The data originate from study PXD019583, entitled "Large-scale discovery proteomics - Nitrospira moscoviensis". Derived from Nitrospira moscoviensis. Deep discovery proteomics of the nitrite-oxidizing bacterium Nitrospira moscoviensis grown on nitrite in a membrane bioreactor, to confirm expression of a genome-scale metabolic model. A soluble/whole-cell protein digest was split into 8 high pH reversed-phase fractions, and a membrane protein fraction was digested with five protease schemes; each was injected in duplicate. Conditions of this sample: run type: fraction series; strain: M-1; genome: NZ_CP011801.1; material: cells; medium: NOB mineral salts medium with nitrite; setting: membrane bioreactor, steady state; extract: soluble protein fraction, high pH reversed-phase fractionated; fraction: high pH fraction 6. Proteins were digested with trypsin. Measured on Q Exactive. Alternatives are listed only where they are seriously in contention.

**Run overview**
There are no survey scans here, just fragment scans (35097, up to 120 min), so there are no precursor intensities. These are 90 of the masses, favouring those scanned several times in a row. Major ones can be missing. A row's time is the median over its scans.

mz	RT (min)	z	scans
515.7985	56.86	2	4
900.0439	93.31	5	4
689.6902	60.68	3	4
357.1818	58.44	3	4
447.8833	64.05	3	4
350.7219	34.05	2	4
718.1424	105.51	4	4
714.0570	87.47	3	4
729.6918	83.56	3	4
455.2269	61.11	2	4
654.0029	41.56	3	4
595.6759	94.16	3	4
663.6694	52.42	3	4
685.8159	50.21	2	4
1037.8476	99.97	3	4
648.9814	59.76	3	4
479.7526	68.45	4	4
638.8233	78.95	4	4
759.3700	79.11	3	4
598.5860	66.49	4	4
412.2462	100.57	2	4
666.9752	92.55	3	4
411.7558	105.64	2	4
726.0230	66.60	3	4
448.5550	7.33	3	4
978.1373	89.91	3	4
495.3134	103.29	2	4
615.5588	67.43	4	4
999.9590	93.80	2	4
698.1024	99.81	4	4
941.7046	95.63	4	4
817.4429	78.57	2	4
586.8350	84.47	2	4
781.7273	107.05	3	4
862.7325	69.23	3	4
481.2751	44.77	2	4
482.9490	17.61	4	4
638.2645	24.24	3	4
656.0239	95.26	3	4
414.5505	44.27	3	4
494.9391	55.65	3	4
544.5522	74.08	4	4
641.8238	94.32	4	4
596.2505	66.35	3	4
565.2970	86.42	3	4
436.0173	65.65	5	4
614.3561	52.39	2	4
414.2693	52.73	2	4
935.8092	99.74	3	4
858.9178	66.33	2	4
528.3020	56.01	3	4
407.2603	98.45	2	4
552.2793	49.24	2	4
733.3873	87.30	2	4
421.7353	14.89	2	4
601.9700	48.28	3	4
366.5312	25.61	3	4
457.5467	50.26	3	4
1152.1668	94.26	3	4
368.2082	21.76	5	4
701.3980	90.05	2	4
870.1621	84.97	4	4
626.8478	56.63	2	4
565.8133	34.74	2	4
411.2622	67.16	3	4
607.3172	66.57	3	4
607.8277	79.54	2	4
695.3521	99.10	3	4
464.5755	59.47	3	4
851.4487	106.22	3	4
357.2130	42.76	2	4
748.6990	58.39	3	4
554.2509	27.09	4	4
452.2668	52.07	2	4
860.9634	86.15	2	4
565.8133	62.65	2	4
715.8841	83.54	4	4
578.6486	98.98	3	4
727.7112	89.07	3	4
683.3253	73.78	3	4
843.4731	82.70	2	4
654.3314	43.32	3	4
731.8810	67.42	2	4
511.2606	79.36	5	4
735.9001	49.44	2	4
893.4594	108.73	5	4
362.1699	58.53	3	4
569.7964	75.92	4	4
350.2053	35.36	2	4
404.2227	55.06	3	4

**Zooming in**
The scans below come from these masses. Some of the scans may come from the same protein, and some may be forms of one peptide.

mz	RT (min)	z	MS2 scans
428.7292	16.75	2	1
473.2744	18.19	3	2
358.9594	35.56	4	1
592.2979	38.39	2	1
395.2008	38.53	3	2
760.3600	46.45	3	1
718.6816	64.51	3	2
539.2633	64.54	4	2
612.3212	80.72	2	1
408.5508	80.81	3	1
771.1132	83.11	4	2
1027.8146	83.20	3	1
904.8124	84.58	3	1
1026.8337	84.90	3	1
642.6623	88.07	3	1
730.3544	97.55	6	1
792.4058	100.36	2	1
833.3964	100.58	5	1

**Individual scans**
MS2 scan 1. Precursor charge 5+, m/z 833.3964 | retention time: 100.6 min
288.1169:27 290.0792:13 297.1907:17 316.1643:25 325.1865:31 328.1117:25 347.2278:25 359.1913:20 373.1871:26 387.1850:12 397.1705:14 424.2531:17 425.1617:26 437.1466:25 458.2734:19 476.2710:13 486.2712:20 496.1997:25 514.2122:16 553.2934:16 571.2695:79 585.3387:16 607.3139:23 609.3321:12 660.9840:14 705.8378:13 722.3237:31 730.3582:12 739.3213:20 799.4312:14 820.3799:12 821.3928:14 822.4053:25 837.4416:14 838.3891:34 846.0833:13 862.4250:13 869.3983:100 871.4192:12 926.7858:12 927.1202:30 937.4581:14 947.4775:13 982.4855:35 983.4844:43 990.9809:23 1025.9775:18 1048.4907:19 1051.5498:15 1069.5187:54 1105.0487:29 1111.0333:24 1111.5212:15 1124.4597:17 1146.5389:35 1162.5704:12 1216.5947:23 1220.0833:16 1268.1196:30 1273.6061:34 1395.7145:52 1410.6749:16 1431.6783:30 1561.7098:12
Ions assigned:
b3: 288.1169
int(PFA): 316.1643
int(DPD): 328.1117
y3: 359.1913
int(PFAG): 373.1871
b4: 387.1850
int(PDDP): 425.1617
int(EFC(cam)): 437.1466
int(PFAGI): 486.2712
y9-18^2: 496.1997
y5: 571.2695
int(PFAGIV): 585.3387
y17^3: 660.9840
y7-18: 739.3213
y25^3: 927.1202
y17^2: 990.9809
y18^2: 1048.4907
b10: 1124.4597
y23^2: 1268.1196
First choice: GTEVTAEFC(cam)EFLPFAGIVVN(deam)TRPFKVENHDADPDDPK
How sure: 50%
Runners-up: GTEVTAEFC(cam)EFLPFAGIVVNTRPFKVEN(deam)HDADPDDPK (confidence 30%)
The fragments leave the site open.

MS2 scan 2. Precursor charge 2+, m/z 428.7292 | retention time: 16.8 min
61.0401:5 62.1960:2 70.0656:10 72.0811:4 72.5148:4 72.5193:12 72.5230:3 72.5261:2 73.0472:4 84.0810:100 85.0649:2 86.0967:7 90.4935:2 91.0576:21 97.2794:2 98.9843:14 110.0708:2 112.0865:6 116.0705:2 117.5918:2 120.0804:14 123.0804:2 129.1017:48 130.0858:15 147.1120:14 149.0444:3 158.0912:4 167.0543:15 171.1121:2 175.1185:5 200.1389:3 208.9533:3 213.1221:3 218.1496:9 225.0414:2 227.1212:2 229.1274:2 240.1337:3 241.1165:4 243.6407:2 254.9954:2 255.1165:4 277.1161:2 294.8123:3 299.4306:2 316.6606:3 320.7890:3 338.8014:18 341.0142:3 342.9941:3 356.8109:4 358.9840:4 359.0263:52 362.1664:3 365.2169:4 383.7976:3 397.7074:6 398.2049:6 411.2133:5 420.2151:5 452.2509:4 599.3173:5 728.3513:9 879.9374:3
Ions assigned:
imm K-17: 84.0810
imm F: 120.0804
y1-18: 129.1017
y1-17: 130.0858
y1: 147.1120
y2-18: 200.1389
y2: 218.1496
b2-18: 240.1337
b2-17: 241.1165
y3: 365.2169
precursor-17^2: 420.2151
y4: 452.2509
y5: 599.3173
y6: 728.3513
First choice: KEFSFAK
How sure: 99%

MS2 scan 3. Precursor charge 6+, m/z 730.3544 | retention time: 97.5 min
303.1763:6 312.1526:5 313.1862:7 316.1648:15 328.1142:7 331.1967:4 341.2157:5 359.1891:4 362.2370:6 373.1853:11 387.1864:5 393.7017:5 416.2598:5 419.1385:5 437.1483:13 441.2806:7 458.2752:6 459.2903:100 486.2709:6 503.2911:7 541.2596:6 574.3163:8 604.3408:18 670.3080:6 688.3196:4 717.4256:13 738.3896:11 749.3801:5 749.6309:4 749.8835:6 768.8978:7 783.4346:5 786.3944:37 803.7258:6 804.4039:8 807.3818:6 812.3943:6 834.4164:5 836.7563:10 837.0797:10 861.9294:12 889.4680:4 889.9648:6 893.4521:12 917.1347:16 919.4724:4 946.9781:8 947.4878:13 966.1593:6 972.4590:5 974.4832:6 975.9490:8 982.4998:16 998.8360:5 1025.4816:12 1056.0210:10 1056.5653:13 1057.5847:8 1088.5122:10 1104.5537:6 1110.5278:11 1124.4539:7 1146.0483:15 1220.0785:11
Ions assigned:
int(VVN): 313.1862
int(PFA): 316.1648
int(DPD): 328.1142
int(AGIV): 341.2157
a4: 359.1891
y3: 362.2370
int(PFAG): 373.1853
b4: 387.1864
y7^2: 393.7017
int(EFC(cam)-18): 419.1385
int(EFC(cam)): 437.1483
y4-18: 441.2806
y4: 459.2903
int(PFAGI): 486.2709
b6-18: 541.2596
y5: 574.3163
b7-18: 670.3080
b7: 688.3196
y7: 786.3944
y21^3: 803.7258
y22^3: 836.7563
y24^3: 893.4521
y25^3: 917.1347
y26^3: 966.1593
y9: 972.4590
b10: 1124.4539
First choice: GTEVTAEFC(cam)EFLPFAGIVVNTRPFKVENHDADPDDPKSK
How sure: 90%

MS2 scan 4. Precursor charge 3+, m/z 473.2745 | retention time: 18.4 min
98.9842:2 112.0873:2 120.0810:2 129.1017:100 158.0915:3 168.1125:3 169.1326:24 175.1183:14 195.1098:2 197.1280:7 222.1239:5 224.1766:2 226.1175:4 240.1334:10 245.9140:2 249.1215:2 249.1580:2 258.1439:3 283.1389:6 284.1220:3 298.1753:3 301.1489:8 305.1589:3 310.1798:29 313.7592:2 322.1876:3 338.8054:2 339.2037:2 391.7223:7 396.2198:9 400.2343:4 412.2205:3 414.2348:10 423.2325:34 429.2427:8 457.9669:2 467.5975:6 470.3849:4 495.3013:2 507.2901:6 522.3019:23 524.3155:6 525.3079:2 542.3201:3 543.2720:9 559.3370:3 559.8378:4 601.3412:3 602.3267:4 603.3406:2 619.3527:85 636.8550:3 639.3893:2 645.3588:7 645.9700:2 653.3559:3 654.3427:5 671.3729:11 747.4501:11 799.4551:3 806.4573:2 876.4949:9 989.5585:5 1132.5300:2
Ions assigned:
imm R-17: 112.0873
imm F: 120.0810
y1-17: 158.0915
b2-18: 168.1125
int(PV-28): 169.1326
y1: 175.1183
int(PV): 197.1280
int(EK-18): 240.1334
int(TF): 249.1215
int(EK): 258.1439
b3-18: 283.1389
b3-17: 284.1220
int(PVT): 298.1753
b3: 301.1489
y2-17: 305.1589
y5^2: 310.1798
y2: 322.1876
b7-17^2: 391.7223
b7^2: 400.2343
b4-17: 412.2205
int(GDKL): 414.2348
y3: 423.2325
b4: 429.2427
precursor-17^3: 467.5975
y4: 522.3019
b5-18: 524.3155
b5-17: 525.3079
b5: 542.3201
y9^2: 559.3370
y9^2 iso1: 559.8378
y5-18: 601.3412
y5-17: 602.3267
y5: 619.3527
y11-17^2: 636.8550
y11^2: 645.3588
b6-18: 653.3559
b6-17: 654.3427
b6: 671.3729
y6: 747.4501
b7: 799.4551
y7: 876.4949
y8: 989.5585
First choice: KGDKLEKPVTFR
How sure: 99%

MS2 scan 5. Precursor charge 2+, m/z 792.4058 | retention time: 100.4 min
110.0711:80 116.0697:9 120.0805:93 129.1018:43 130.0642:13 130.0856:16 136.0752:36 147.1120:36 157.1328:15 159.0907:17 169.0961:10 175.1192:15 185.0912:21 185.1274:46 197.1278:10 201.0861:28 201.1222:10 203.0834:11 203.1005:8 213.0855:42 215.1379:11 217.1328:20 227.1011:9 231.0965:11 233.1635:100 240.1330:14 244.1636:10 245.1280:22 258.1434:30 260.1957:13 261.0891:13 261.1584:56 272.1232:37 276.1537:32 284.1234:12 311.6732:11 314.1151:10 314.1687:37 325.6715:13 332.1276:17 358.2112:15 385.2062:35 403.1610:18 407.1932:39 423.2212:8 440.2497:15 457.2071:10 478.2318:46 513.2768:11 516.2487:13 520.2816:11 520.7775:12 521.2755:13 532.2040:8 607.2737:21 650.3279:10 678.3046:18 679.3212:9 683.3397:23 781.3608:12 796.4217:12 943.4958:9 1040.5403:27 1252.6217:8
Ions assigned:
imm F: 120.0805
y1-18: 129.1018
y1-17: 130.0856
imm Y: 136.0752
y1: 147.1120
a2: 233.1635
y2: 260.1957
b2: 261.1584
int(APD): 284.1234
int(PFI): 358.2112
int(PDPF): 457.2071
y4: 520.2816
y8^2: 520.7775
int(PFIY): 521.2755
y5: 683.3397
y6: 796.4217
y7: 943.4958
y8: 1040.5403
y10: 1252.6217
First choice: FIAPDPFIYMEIK
How sure: 99%

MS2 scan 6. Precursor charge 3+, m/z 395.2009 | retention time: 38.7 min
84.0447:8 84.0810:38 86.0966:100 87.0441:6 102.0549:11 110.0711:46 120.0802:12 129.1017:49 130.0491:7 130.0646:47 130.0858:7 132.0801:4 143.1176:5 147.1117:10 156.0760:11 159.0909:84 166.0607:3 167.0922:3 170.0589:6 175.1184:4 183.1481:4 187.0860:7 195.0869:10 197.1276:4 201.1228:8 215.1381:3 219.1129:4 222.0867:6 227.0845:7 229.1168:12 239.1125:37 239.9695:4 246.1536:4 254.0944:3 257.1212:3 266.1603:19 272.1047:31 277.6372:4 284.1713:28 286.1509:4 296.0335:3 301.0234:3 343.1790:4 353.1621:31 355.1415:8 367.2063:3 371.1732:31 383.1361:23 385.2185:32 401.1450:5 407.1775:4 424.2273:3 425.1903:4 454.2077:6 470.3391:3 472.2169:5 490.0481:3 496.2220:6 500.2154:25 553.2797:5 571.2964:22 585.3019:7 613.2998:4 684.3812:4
Ions assigned:
imm E-18: 84.0447
imm K-17: 84.0810
imm L/I: 86.0966
imm E: 102.0549
imm H: 110.0711
y1-18: 129.1017
y1-17: 130.0858
y1: 147.1117
imm W: 159.0909
int(VE-28): 201.1228
int(VE): 229.1168
int(TH): 239.1125
b2-18: 254.0944
y2-18: 266.1603
b2: 272.1047
y4-17^2: 277.6372
y2: 284.1713
y4^2: 286.1509
a3: 343.1790
b3-18: 353.1621
y3-18: 367.2063
b3: 371.1732
y3: 385.2185
int(WTH): 425.1903
a4: 472.2169
b4: 500.2154
y4-18: 553.2797
y4: 571.2964
a5: 585.3019
b5: 613.2998
y5: 684.3812
First choice: C(pyrocam)KVEIWTHK
How sure: 75%

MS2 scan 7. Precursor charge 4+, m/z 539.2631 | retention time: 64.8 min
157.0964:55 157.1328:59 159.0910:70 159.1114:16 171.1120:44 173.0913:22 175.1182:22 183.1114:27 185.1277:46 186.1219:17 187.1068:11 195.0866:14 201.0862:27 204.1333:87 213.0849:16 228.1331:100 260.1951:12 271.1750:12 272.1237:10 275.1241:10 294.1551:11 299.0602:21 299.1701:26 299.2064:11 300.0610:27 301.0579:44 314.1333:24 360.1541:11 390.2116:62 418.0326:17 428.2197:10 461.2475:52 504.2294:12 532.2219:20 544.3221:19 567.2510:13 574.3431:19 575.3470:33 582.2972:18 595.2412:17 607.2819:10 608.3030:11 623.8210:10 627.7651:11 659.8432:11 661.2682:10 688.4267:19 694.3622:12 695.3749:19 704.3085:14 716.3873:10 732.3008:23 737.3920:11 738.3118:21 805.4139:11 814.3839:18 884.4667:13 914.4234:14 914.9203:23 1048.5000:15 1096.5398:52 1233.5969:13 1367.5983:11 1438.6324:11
Ions assigned:
b2: 157.0964
imm W: 159.0910
y2-18: 186.1219
y2-17: 187.1068
y2: 204.1333
b3: 228.1331
int(AEA): 272.1237
int(GAVA): 299.1701
int(PDF): 360.1541
y3: 390.2116
y4: 461.2475
y10-18^2: 608.3030
y6: 737.3920
y14^2: 814.3839
y7: 884.4667
y16^2: 914.4234
y16^2 iso1: 914.9203
y9: 1096.5398
y10: 1233.5969
First choice: VGAVAEAEGHHPDFYLAWGK
How sure: 99%

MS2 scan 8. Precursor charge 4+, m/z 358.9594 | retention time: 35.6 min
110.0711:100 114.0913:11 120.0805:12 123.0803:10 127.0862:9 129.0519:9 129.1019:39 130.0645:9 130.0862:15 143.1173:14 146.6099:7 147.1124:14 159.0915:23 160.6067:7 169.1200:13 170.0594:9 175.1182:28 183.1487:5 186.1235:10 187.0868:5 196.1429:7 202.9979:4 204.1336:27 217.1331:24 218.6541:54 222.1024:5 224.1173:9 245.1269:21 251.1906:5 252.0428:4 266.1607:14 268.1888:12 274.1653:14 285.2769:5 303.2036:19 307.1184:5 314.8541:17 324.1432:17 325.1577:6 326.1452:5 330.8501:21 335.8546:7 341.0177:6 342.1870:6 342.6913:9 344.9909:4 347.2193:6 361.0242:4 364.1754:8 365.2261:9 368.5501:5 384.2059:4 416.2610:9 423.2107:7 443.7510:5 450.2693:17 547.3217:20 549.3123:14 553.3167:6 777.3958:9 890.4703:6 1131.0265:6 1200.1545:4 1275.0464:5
Ions assigned:
imm H: 110.0711
imm F: 120.0805
y1-18: 129.1019
y1-17: 130.0862
y1: 147.1124
imm W: 159.0915
y2-18: 186.1235
y2: 204.1336
b2: 266.1607
y5^2: 274.1653
y3: 303.2036
y6^2: 342.6913
b3-18: 347.2193
b3: 365.2261
int(VWH): 423.2107
b7^2: 443.7510
y4: 450.2693
y5: 547.3217
First choice: HKVVVWHPFVGK
How sure: 99%

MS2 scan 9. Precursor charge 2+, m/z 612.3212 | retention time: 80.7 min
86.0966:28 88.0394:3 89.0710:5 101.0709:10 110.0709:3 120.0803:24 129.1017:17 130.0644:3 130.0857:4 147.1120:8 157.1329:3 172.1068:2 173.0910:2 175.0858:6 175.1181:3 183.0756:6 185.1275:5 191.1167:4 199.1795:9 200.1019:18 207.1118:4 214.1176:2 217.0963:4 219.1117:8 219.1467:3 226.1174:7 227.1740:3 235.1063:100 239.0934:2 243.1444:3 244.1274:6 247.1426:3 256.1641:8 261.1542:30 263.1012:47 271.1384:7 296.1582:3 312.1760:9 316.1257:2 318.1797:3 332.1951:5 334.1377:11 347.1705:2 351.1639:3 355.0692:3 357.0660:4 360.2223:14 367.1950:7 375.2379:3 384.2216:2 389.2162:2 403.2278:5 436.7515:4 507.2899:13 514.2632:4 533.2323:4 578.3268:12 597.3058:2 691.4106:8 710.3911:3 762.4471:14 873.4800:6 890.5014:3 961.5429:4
Ions assigned:
imm L/I: 86.0966
a1: 88.0394
imm Q: 101.0709
imm F: 120.0803
y1-18: 129.1017
y1-17: 130.0857
y1: 147.1120
int(AL-28): 157.1329
int(AQ-28): 172.1068
int(AL): 185.1275
int(FA-28): 191.1167
int(AQ): 200.1019
int(VN): 214.1176
int(FA): 219.1117
int(FV-28): 219.1467
a2: 235.1063
y2-18: 243.1444
y2-17: 244.1274
int(FV): 247.1426
int(ALA): 256.1641
y2: 261.1542
b2: 263.1012
int(AQA): 271.1384
b3-18: 316.1257
int(AFV): 318.1797
int(LAF): 332.1951
b3: 334.1377
int(FAQ): 347.1705
y3: 360.2223
int(AQAL): 384.2216
y4: 507.2899
b5: 533.2323
y5: 578.3268
y6: 691.4106
y7: 762.4471
y8-17: 873.4800
y8: 890.5014
y9: 961.5429
First choice: DFAQALAFVNK
How sure: 99%

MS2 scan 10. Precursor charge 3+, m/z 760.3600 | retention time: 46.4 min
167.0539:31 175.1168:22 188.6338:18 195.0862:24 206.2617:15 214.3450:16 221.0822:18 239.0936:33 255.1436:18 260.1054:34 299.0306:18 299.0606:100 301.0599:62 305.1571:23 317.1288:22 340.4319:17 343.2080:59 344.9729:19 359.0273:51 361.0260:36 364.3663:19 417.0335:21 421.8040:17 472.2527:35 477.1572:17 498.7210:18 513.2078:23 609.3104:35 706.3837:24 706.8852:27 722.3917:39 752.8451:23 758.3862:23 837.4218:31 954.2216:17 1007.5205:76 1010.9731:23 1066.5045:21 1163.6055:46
Ions assigned:
y1: 175.1168
y2-17: 255.1436
b2: 260.1054
y5^2: 305.1571
b3: 317.1288
y3: 343.2080
y4: 472.2527
y5: 609.3104
y6: 722.3917
y15^2: 758.3862
y7: 837.4218
y9: 1007.5205
y11: 1163.6055
First choice: MQGYFHGTGHGVGLDIHEAPR
How sure: 99%

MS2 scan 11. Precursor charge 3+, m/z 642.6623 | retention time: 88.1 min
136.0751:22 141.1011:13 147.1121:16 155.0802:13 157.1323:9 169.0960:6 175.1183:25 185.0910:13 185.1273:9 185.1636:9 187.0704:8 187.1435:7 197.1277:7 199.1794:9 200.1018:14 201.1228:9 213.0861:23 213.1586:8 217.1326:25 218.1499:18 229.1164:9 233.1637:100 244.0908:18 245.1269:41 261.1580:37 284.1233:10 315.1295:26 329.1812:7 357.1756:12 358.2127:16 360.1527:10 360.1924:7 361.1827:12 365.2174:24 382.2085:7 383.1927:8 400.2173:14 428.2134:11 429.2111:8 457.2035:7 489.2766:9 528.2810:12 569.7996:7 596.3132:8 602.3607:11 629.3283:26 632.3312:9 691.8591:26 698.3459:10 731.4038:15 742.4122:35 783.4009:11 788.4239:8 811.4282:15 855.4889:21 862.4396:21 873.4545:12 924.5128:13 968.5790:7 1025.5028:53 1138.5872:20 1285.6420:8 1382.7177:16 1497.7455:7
Relative to scan 5, this peptide measures about 342.17 Da heavier. Recurring here: scan 5's b2. Moved by the same mass: that scan's y1 to 489.2766 (y4 here), y2 to 602.3607 (y5 here), y4 to 862.4396 (y7 here), y5 to 1025.5028 (y8 here), y6 to 1138.5872 (y9 here).
Ions assigned:
imm Y: 136.0751
y1: 175.1183
a2: 233.1637
b2: 261.1580
int(APD): 284.1233
int(PFI): 358.2127
int(DPF): 360.1527
y3: 361.1827
int(PDPF): 457.2035
y4: 489.2766
y9^2: 569.7996
y5: 602.3607
y11^2: 691.8591
y6: 731.4038
b13^2: 783.4009
y7: 862.4396
y8: 1025.5028
y9: 1138.5872
y10: 1285.6420
y11: 1382.7177
y12: 1497.7455
First choice: FIAPDPFIYMEIKGER
How sure: 99%
Probable co-eluting peptide: AGADLILTYFAK, charge 2, m/z 641.85; its peaks: y1 147.1121, b3 200.1018, y2 218.1499, b4 315.1295, y3 365.2174, b5 428.2134, y4 528.2810, y5 629.3283, y6 742.4122, y7 855.4889, y8 968.5790

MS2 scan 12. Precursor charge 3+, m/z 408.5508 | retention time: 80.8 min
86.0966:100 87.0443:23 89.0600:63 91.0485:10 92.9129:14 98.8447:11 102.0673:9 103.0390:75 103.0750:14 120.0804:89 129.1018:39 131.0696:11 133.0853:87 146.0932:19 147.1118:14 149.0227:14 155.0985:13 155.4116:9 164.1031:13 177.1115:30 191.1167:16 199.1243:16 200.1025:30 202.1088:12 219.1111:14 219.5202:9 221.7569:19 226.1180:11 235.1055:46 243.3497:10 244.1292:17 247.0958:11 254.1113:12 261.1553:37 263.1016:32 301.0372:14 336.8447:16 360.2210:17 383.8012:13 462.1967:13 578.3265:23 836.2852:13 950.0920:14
Same neutral mass as scan 9, at another charge and at about the same time. Recurring here: scan 9's b2, y1, y2, y3 and y5.
Ions assigned:
imm L/I: 86.0966
imm F: 120.0804
y1-18: 129.1018
y1: 147.1118
a2: 235.1055
y2-17: 244.1292
y2: 261.1553
b2: 263.1016
y3: 360.2210
b4: 462.1967
y5: 578.3265
First choice: DFAQALAFVNK
How sure: 99%

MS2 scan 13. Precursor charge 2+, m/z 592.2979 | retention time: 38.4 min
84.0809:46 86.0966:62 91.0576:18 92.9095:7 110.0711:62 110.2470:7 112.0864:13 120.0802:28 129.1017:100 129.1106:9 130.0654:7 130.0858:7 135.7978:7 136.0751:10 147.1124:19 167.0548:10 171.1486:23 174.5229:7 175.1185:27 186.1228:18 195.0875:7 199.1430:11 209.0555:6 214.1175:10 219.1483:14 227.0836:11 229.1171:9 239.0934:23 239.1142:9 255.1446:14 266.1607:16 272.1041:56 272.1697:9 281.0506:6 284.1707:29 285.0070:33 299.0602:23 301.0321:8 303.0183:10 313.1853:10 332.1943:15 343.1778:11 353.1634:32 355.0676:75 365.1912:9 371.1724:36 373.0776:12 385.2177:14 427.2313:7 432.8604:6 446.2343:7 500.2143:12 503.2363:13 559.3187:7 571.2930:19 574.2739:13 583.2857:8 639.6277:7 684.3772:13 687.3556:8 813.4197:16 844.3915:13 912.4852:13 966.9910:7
Ions assigned:
imm K-17: 84.0809
imm L/I: 86.0966
imm H: 110.0711
y1-18: 129.1017
y1-17: 130.0858
y1: 147.1124
y2-18: 266.1607
b2: 272.1041
y2: 284.1707
a3: 343.1778
b3-18: 353.1634
b3: 371.1724
y3: 385.2177
b4: 500.2143
y4: 571.2930
precursor-18^2: 583.2857
y5: 684.3772
y6: 813.4197
y7: 912.4852
First choice: C(pyrocam)KVEIWTHK
How sure: 75%

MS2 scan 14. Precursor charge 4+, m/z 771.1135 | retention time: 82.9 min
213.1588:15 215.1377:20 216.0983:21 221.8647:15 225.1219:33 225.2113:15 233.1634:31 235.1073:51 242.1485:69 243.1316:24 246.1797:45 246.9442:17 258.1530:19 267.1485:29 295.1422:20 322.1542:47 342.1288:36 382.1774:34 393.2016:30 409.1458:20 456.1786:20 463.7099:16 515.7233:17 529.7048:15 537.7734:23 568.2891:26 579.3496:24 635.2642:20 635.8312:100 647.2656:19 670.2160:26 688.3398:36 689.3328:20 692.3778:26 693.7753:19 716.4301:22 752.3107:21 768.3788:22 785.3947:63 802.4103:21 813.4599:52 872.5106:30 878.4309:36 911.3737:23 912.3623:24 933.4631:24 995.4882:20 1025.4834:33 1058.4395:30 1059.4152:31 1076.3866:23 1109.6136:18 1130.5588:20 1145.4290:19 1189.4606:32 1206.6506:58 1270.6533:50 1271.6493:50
Ions assigned:
b2-17: 225.1219
b2: 242.1485
y2: 246.1797
int(SFF): 382.1774
b7^2: 456.1786
y9^2: 537.7734
int(PHYAV): 568.2891
y5: 579.3496
y11^2: 635.8312
y12^2: 692.3778
b11-18^2: 693.7753
y7: 813.4599
b7: 911.3737
b8: 1058.4395
y10-64: 1109.6136
b9: 1189.4606
y11-64: 1206.6506
y11: 1270.6533
y11 iso1: 1271.6493
First choice: LQC(cam)DQHEFMQSFFLPVM(ox)NPHYAVVK
How sure: 90%

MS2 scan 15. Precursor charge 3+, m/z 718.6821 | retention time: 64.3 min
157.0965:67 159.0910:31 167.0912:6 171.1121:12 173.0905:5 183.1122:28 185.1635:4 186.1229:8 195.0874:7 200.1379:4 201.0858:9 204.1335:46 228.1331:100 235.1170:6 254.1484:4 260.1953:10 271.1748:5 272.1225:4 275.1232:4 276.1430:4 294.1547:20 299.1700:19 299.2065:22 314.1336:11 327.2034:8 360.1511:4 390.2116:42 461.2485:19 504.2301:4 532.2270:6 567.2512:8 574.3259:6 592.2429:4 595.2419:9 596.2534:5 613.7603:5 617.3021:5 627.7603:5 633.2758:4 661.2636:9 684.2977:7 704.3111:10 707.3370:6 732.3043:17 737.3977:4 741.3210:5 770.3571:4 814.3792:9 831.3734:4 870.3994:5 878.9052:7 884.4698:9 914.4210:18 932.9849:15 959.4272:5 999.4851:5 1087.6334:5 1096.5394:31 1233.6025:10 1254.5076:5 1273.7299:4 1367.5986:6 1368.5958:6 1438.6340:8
The same neutral mass as scan 7, in a different charge state and at about the same time. Shared peaks include that scan's y3, y4, y6, y7, y9, y10, y14^2 and y16^2.
Ions assigned:
b2: 157.0965
imm W: 159.0910
int(GH-28): 167.0912
int(AV): 171.1121
int(AE-28): 173.0905
y2-18: 186.1229
int(GH): 195.0874
a3: 200.1379
int(AE): 201.0858
y2: 204.1335
b3: 228.1331
int(HP): 235.1170
int(AEA): 272.1225
int(HH): 275.1232
int(GAVA): 299.1700
a4: 299.2065
b4: 327.2034
int(PDF): 360.1511
y3: 390.2116
y4: 461.2485
y5: 574.3259
y10^2: 617.3021
int(PDFYLA): 707.3370
y6: 737.3977
y13-17^2: 770.3571
y14^2: 814.3792
y15-17^2: 870.3994
y15^2: 878.9052
y7: 884.4698
y16^2: 914.4210
y8: 999.4851
y9: 1096.5394
y10: 1233.6025
First choice: VGAVAEAEGHHPDFYLAWGK
How sure: 99%

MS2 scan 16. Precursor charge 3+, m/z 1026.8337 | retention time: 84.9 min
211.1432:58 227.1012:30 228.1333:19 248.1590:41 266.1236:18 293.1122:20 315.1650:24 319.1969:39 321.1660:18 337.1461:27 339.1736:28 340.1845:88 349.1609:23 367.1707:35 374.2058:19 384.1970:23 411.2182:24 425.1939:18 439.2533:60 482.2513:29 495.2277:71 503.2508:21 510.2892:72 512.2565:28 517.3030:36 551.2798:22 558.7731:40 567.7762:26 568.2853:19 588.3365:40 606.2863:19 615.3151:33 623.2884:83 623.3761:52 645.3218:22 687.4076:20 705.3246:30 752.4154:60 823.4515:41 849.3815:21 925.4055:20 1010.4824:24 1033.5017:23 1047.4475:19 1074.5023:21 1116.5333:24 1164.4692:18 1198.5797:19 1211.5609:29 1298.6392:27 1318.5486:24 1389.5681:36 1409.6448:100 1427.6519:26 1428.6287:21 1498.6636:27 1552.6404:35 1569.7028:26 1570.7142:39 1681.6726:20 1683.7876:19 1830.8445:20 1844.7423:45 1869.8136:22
Ions assigned:
y2: 248.1590
int(SNL): 315.1650
y3: 319.1969
a4: 339.1736
int(PEI): 340.1845
b4-18: 349.1609
b4: 367.1707
b8^2: 425.1939
b5: 495.2277
b11-18^2: 558.7731
b11^2: 567.7762
y10^2: 606.2863
b12-18^2: 615.3151
b6: 623.2884
y5: 645.3218
y12-18^2: 705.3246
b8: 849.3815
b10: 1033.5017
y9: 1074.5023
b11-18: 1116.5333
y10: 1211.5609
y12: 1427.6519
y13: 1498.6636
y14: 1569.7028
y14 iso1: 1570.7142
First choice: AASHQQPEIATLFIAASEHDSNLYYATK isolated at M+2
How sure: 99%

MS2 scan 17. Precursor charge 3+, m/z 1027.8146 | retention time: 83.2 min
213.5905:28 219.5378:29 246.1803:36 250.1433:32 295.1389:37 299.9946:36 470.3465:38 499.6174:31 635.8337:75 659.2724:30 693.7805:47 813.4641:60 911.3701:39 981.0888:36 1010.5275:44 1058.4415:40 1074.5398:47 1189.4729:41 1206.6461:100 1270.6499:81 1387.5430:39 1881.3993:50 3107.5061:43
Same neutral mass as scan 14, at another charge and at about the same time. Shared peaks include that scan's b7, b8, b9, y2, y7, y11 and y11^2.
Ions assigned:
y2: 246.1803
y11^2: 635.8337
b10^2: 659.2724
b11-18^2: 693.7805
y7: 813.4641
b7: 911.3701
b8: 1058.4415
y9: 1074.5398
b9: 1189.4729
y11: 1270.6499
b11-17: 1387.5430
First choice: LQC(cam)DQHEFMQSFFLPVM(ox)NPHYAVVK
How sure: 90%

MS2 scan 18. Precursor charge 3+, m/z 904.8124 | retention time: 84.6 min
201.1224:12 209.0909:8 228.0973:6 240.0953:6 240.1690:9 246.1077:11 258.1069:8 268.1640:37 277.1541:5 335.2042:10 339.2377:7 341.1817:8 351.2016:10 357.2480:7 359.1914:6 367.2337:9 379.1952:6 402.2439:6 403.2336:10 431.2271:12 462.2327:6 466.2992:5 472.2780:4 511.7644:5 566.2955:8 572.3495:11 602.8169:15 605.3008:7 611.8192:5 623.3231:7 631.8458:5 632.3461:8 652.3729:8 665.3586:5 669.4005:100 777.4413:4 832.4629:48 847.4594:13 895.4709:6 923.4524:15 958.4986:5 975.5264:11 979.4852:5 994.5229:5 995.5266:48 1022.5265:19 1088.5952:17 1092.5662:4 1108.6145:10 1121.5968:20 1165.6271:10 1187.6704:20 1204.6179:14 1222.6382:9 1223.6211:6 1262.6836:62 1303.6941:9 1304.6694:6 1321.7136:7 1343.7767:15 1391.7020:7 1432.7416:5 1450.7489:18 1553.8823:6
Ions assigned:
int(SL): 201.1224
b3-18: 228.0973
int(QE-18): 240.0953
b3: 246.1077
int(QE): 258.1069
int(PGL): 268.1640
int(LY): 277.1541
y7^2: 335.2042
b4-18: 341.1817
b4: 359.1914
y4: 402.2439
int(PGLY): 431.2271
b9^2: 462.2327
b5: 472.2780
b10^2: 511.7644
y6: 572.3495
b12-18^2: 602.8169
b12^2: 611.8192
y12^2: 631.8458
y7-17: 652.3729
y7: 669.4005
y8: 832.4629
b9: 923.4524
a10: 994.5229
y9: 995.5266
b10: 1022.5265
y10: 1108.6145
b11: 1121.5968
y11: 1165.6271
b12-18: 1204.6179
b12: 1222.6382
y12: 1262.6836
b13-18: 1303.6941
b13-17: 1304.6694
b13: 1321.7136
b14-18: 1432.7416
b14: 1450.7489
First choice: TGSLLQEGHVVTVEPGLYYPGLGAVR
How sure: 99%

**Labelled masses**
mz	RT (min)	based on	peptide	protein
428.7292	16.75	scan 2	KEFSFAK	Rhamnogalacturonan lyase domain-containing protein (A0A0K2GHF5)
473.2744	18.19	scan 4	KGDKLEKPVTFR	Rhamnogalacturonan lyase domain-containing protein (A0A0K2GHF5)
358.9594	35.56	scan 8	HKVVVWHPFVGK	Rhamnogalacturonan lyase domain-containing protein (A0A0K2GHF5)
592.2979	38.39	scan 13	C(pyrocam)KVEIWTHK (uncertain)	Putative pterin-4-alpha-carbinolamine dehydratase (A0A0K2G692), if the peptide is right
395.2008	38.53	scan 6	C(pyrocam)KVEIWTHK (uncertain)	Putative pterin-4-alpha-carbinolamine dehydratase (A0A0K2G692), if the peptide is right
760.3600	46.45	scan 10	MQGYFHGTGHGVGLDIHEAPR	pepP
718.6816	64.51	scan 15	VGAVAEAEGHHPDFYLAWGK	Putative pterin-4-alpha-carbinolamine dehydratase (A0A0K2G692)
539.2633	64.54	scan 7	VGAVAEAEGHHPDFYLAWGK	Putative pterin-4-alpha-carbinolamine dehydratase (A0A0K2G692)
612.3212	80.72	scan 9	DFAQALAFVNK	Putative pterin-4-alpha-carbinolamine dehydratase (A0A0K2G692)
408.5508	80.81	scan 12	DFAQALAFVNK	Putative pterin-4-alpha-carbinolamine dehydratase (A0A0K2G692)
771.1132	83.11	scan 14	LQC(cam)DQHEFMQSFFLPVM(ox)NPHYAVVK	Rhamnogalacturonan lyase domain-containing protein (A0A0K2GHF5)
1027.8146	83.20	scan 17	LQC(cam)DQHEFMQSFFLPVM(ox)NPHYAVVK	Rhamnogalacturonan lyase domain-containing protein (A0A0K2GHF5)
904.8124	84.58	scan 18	TGSLLQEGHVVTVEPGLYYPGLGAVR	pepP
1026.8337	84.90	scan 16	AASHQQPEIATLFIAASEHDSNLYYATK isolated at M+2	pepP
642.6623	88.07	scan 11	FIAPDPFIYMEIKGER	pepP
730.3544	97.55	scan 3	GTEVTAEFC(cam)EFLPFAGIVVNTRPFKVENHDADPDDPKSK	Rhamnogalacturonan lyase domain-containing protein (A0A0K2GHF5)
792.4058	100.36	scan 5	FIAPDPFIYMEIK	pepP
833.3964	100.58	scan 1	GTEVTAEFC(cam)EFLPFAGIVVN(deam)TRPFKVENHDADPDDPK (site uncertain)	Rhamnogalacturonan lyase domain-containing protein (A0A0K2GHF5)

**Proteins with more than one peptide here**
- Scans 1, 2, 3, 4, 8, 14 and 17: 6 peptides of Rhamnogalacturonan lyase domain-containing protein (NITMOv2_3655, A0A0K2GHF5). These scans cover residues 43-49, 104-142, 170-181, 192-216 and 231-242 of its 265 residues.
- Scans 5, 10, 11, 16 and 18: 5 peptides of Xaa-Pro aminopeptidase (pepP, A0A0K2GFL6). These scans cover residues 4-47, 309-329 and 333-358 of its 383 residues.
- Scans 7, 9, 12 and 15: 2 peptides of Putative pterin-4-alpha-carbinolamine dehydratase (NITMOv2_0037, A0A0K2G692). These scans cover residues 50-80 of its 116 residues. Scans 6 and 13 may belong here too.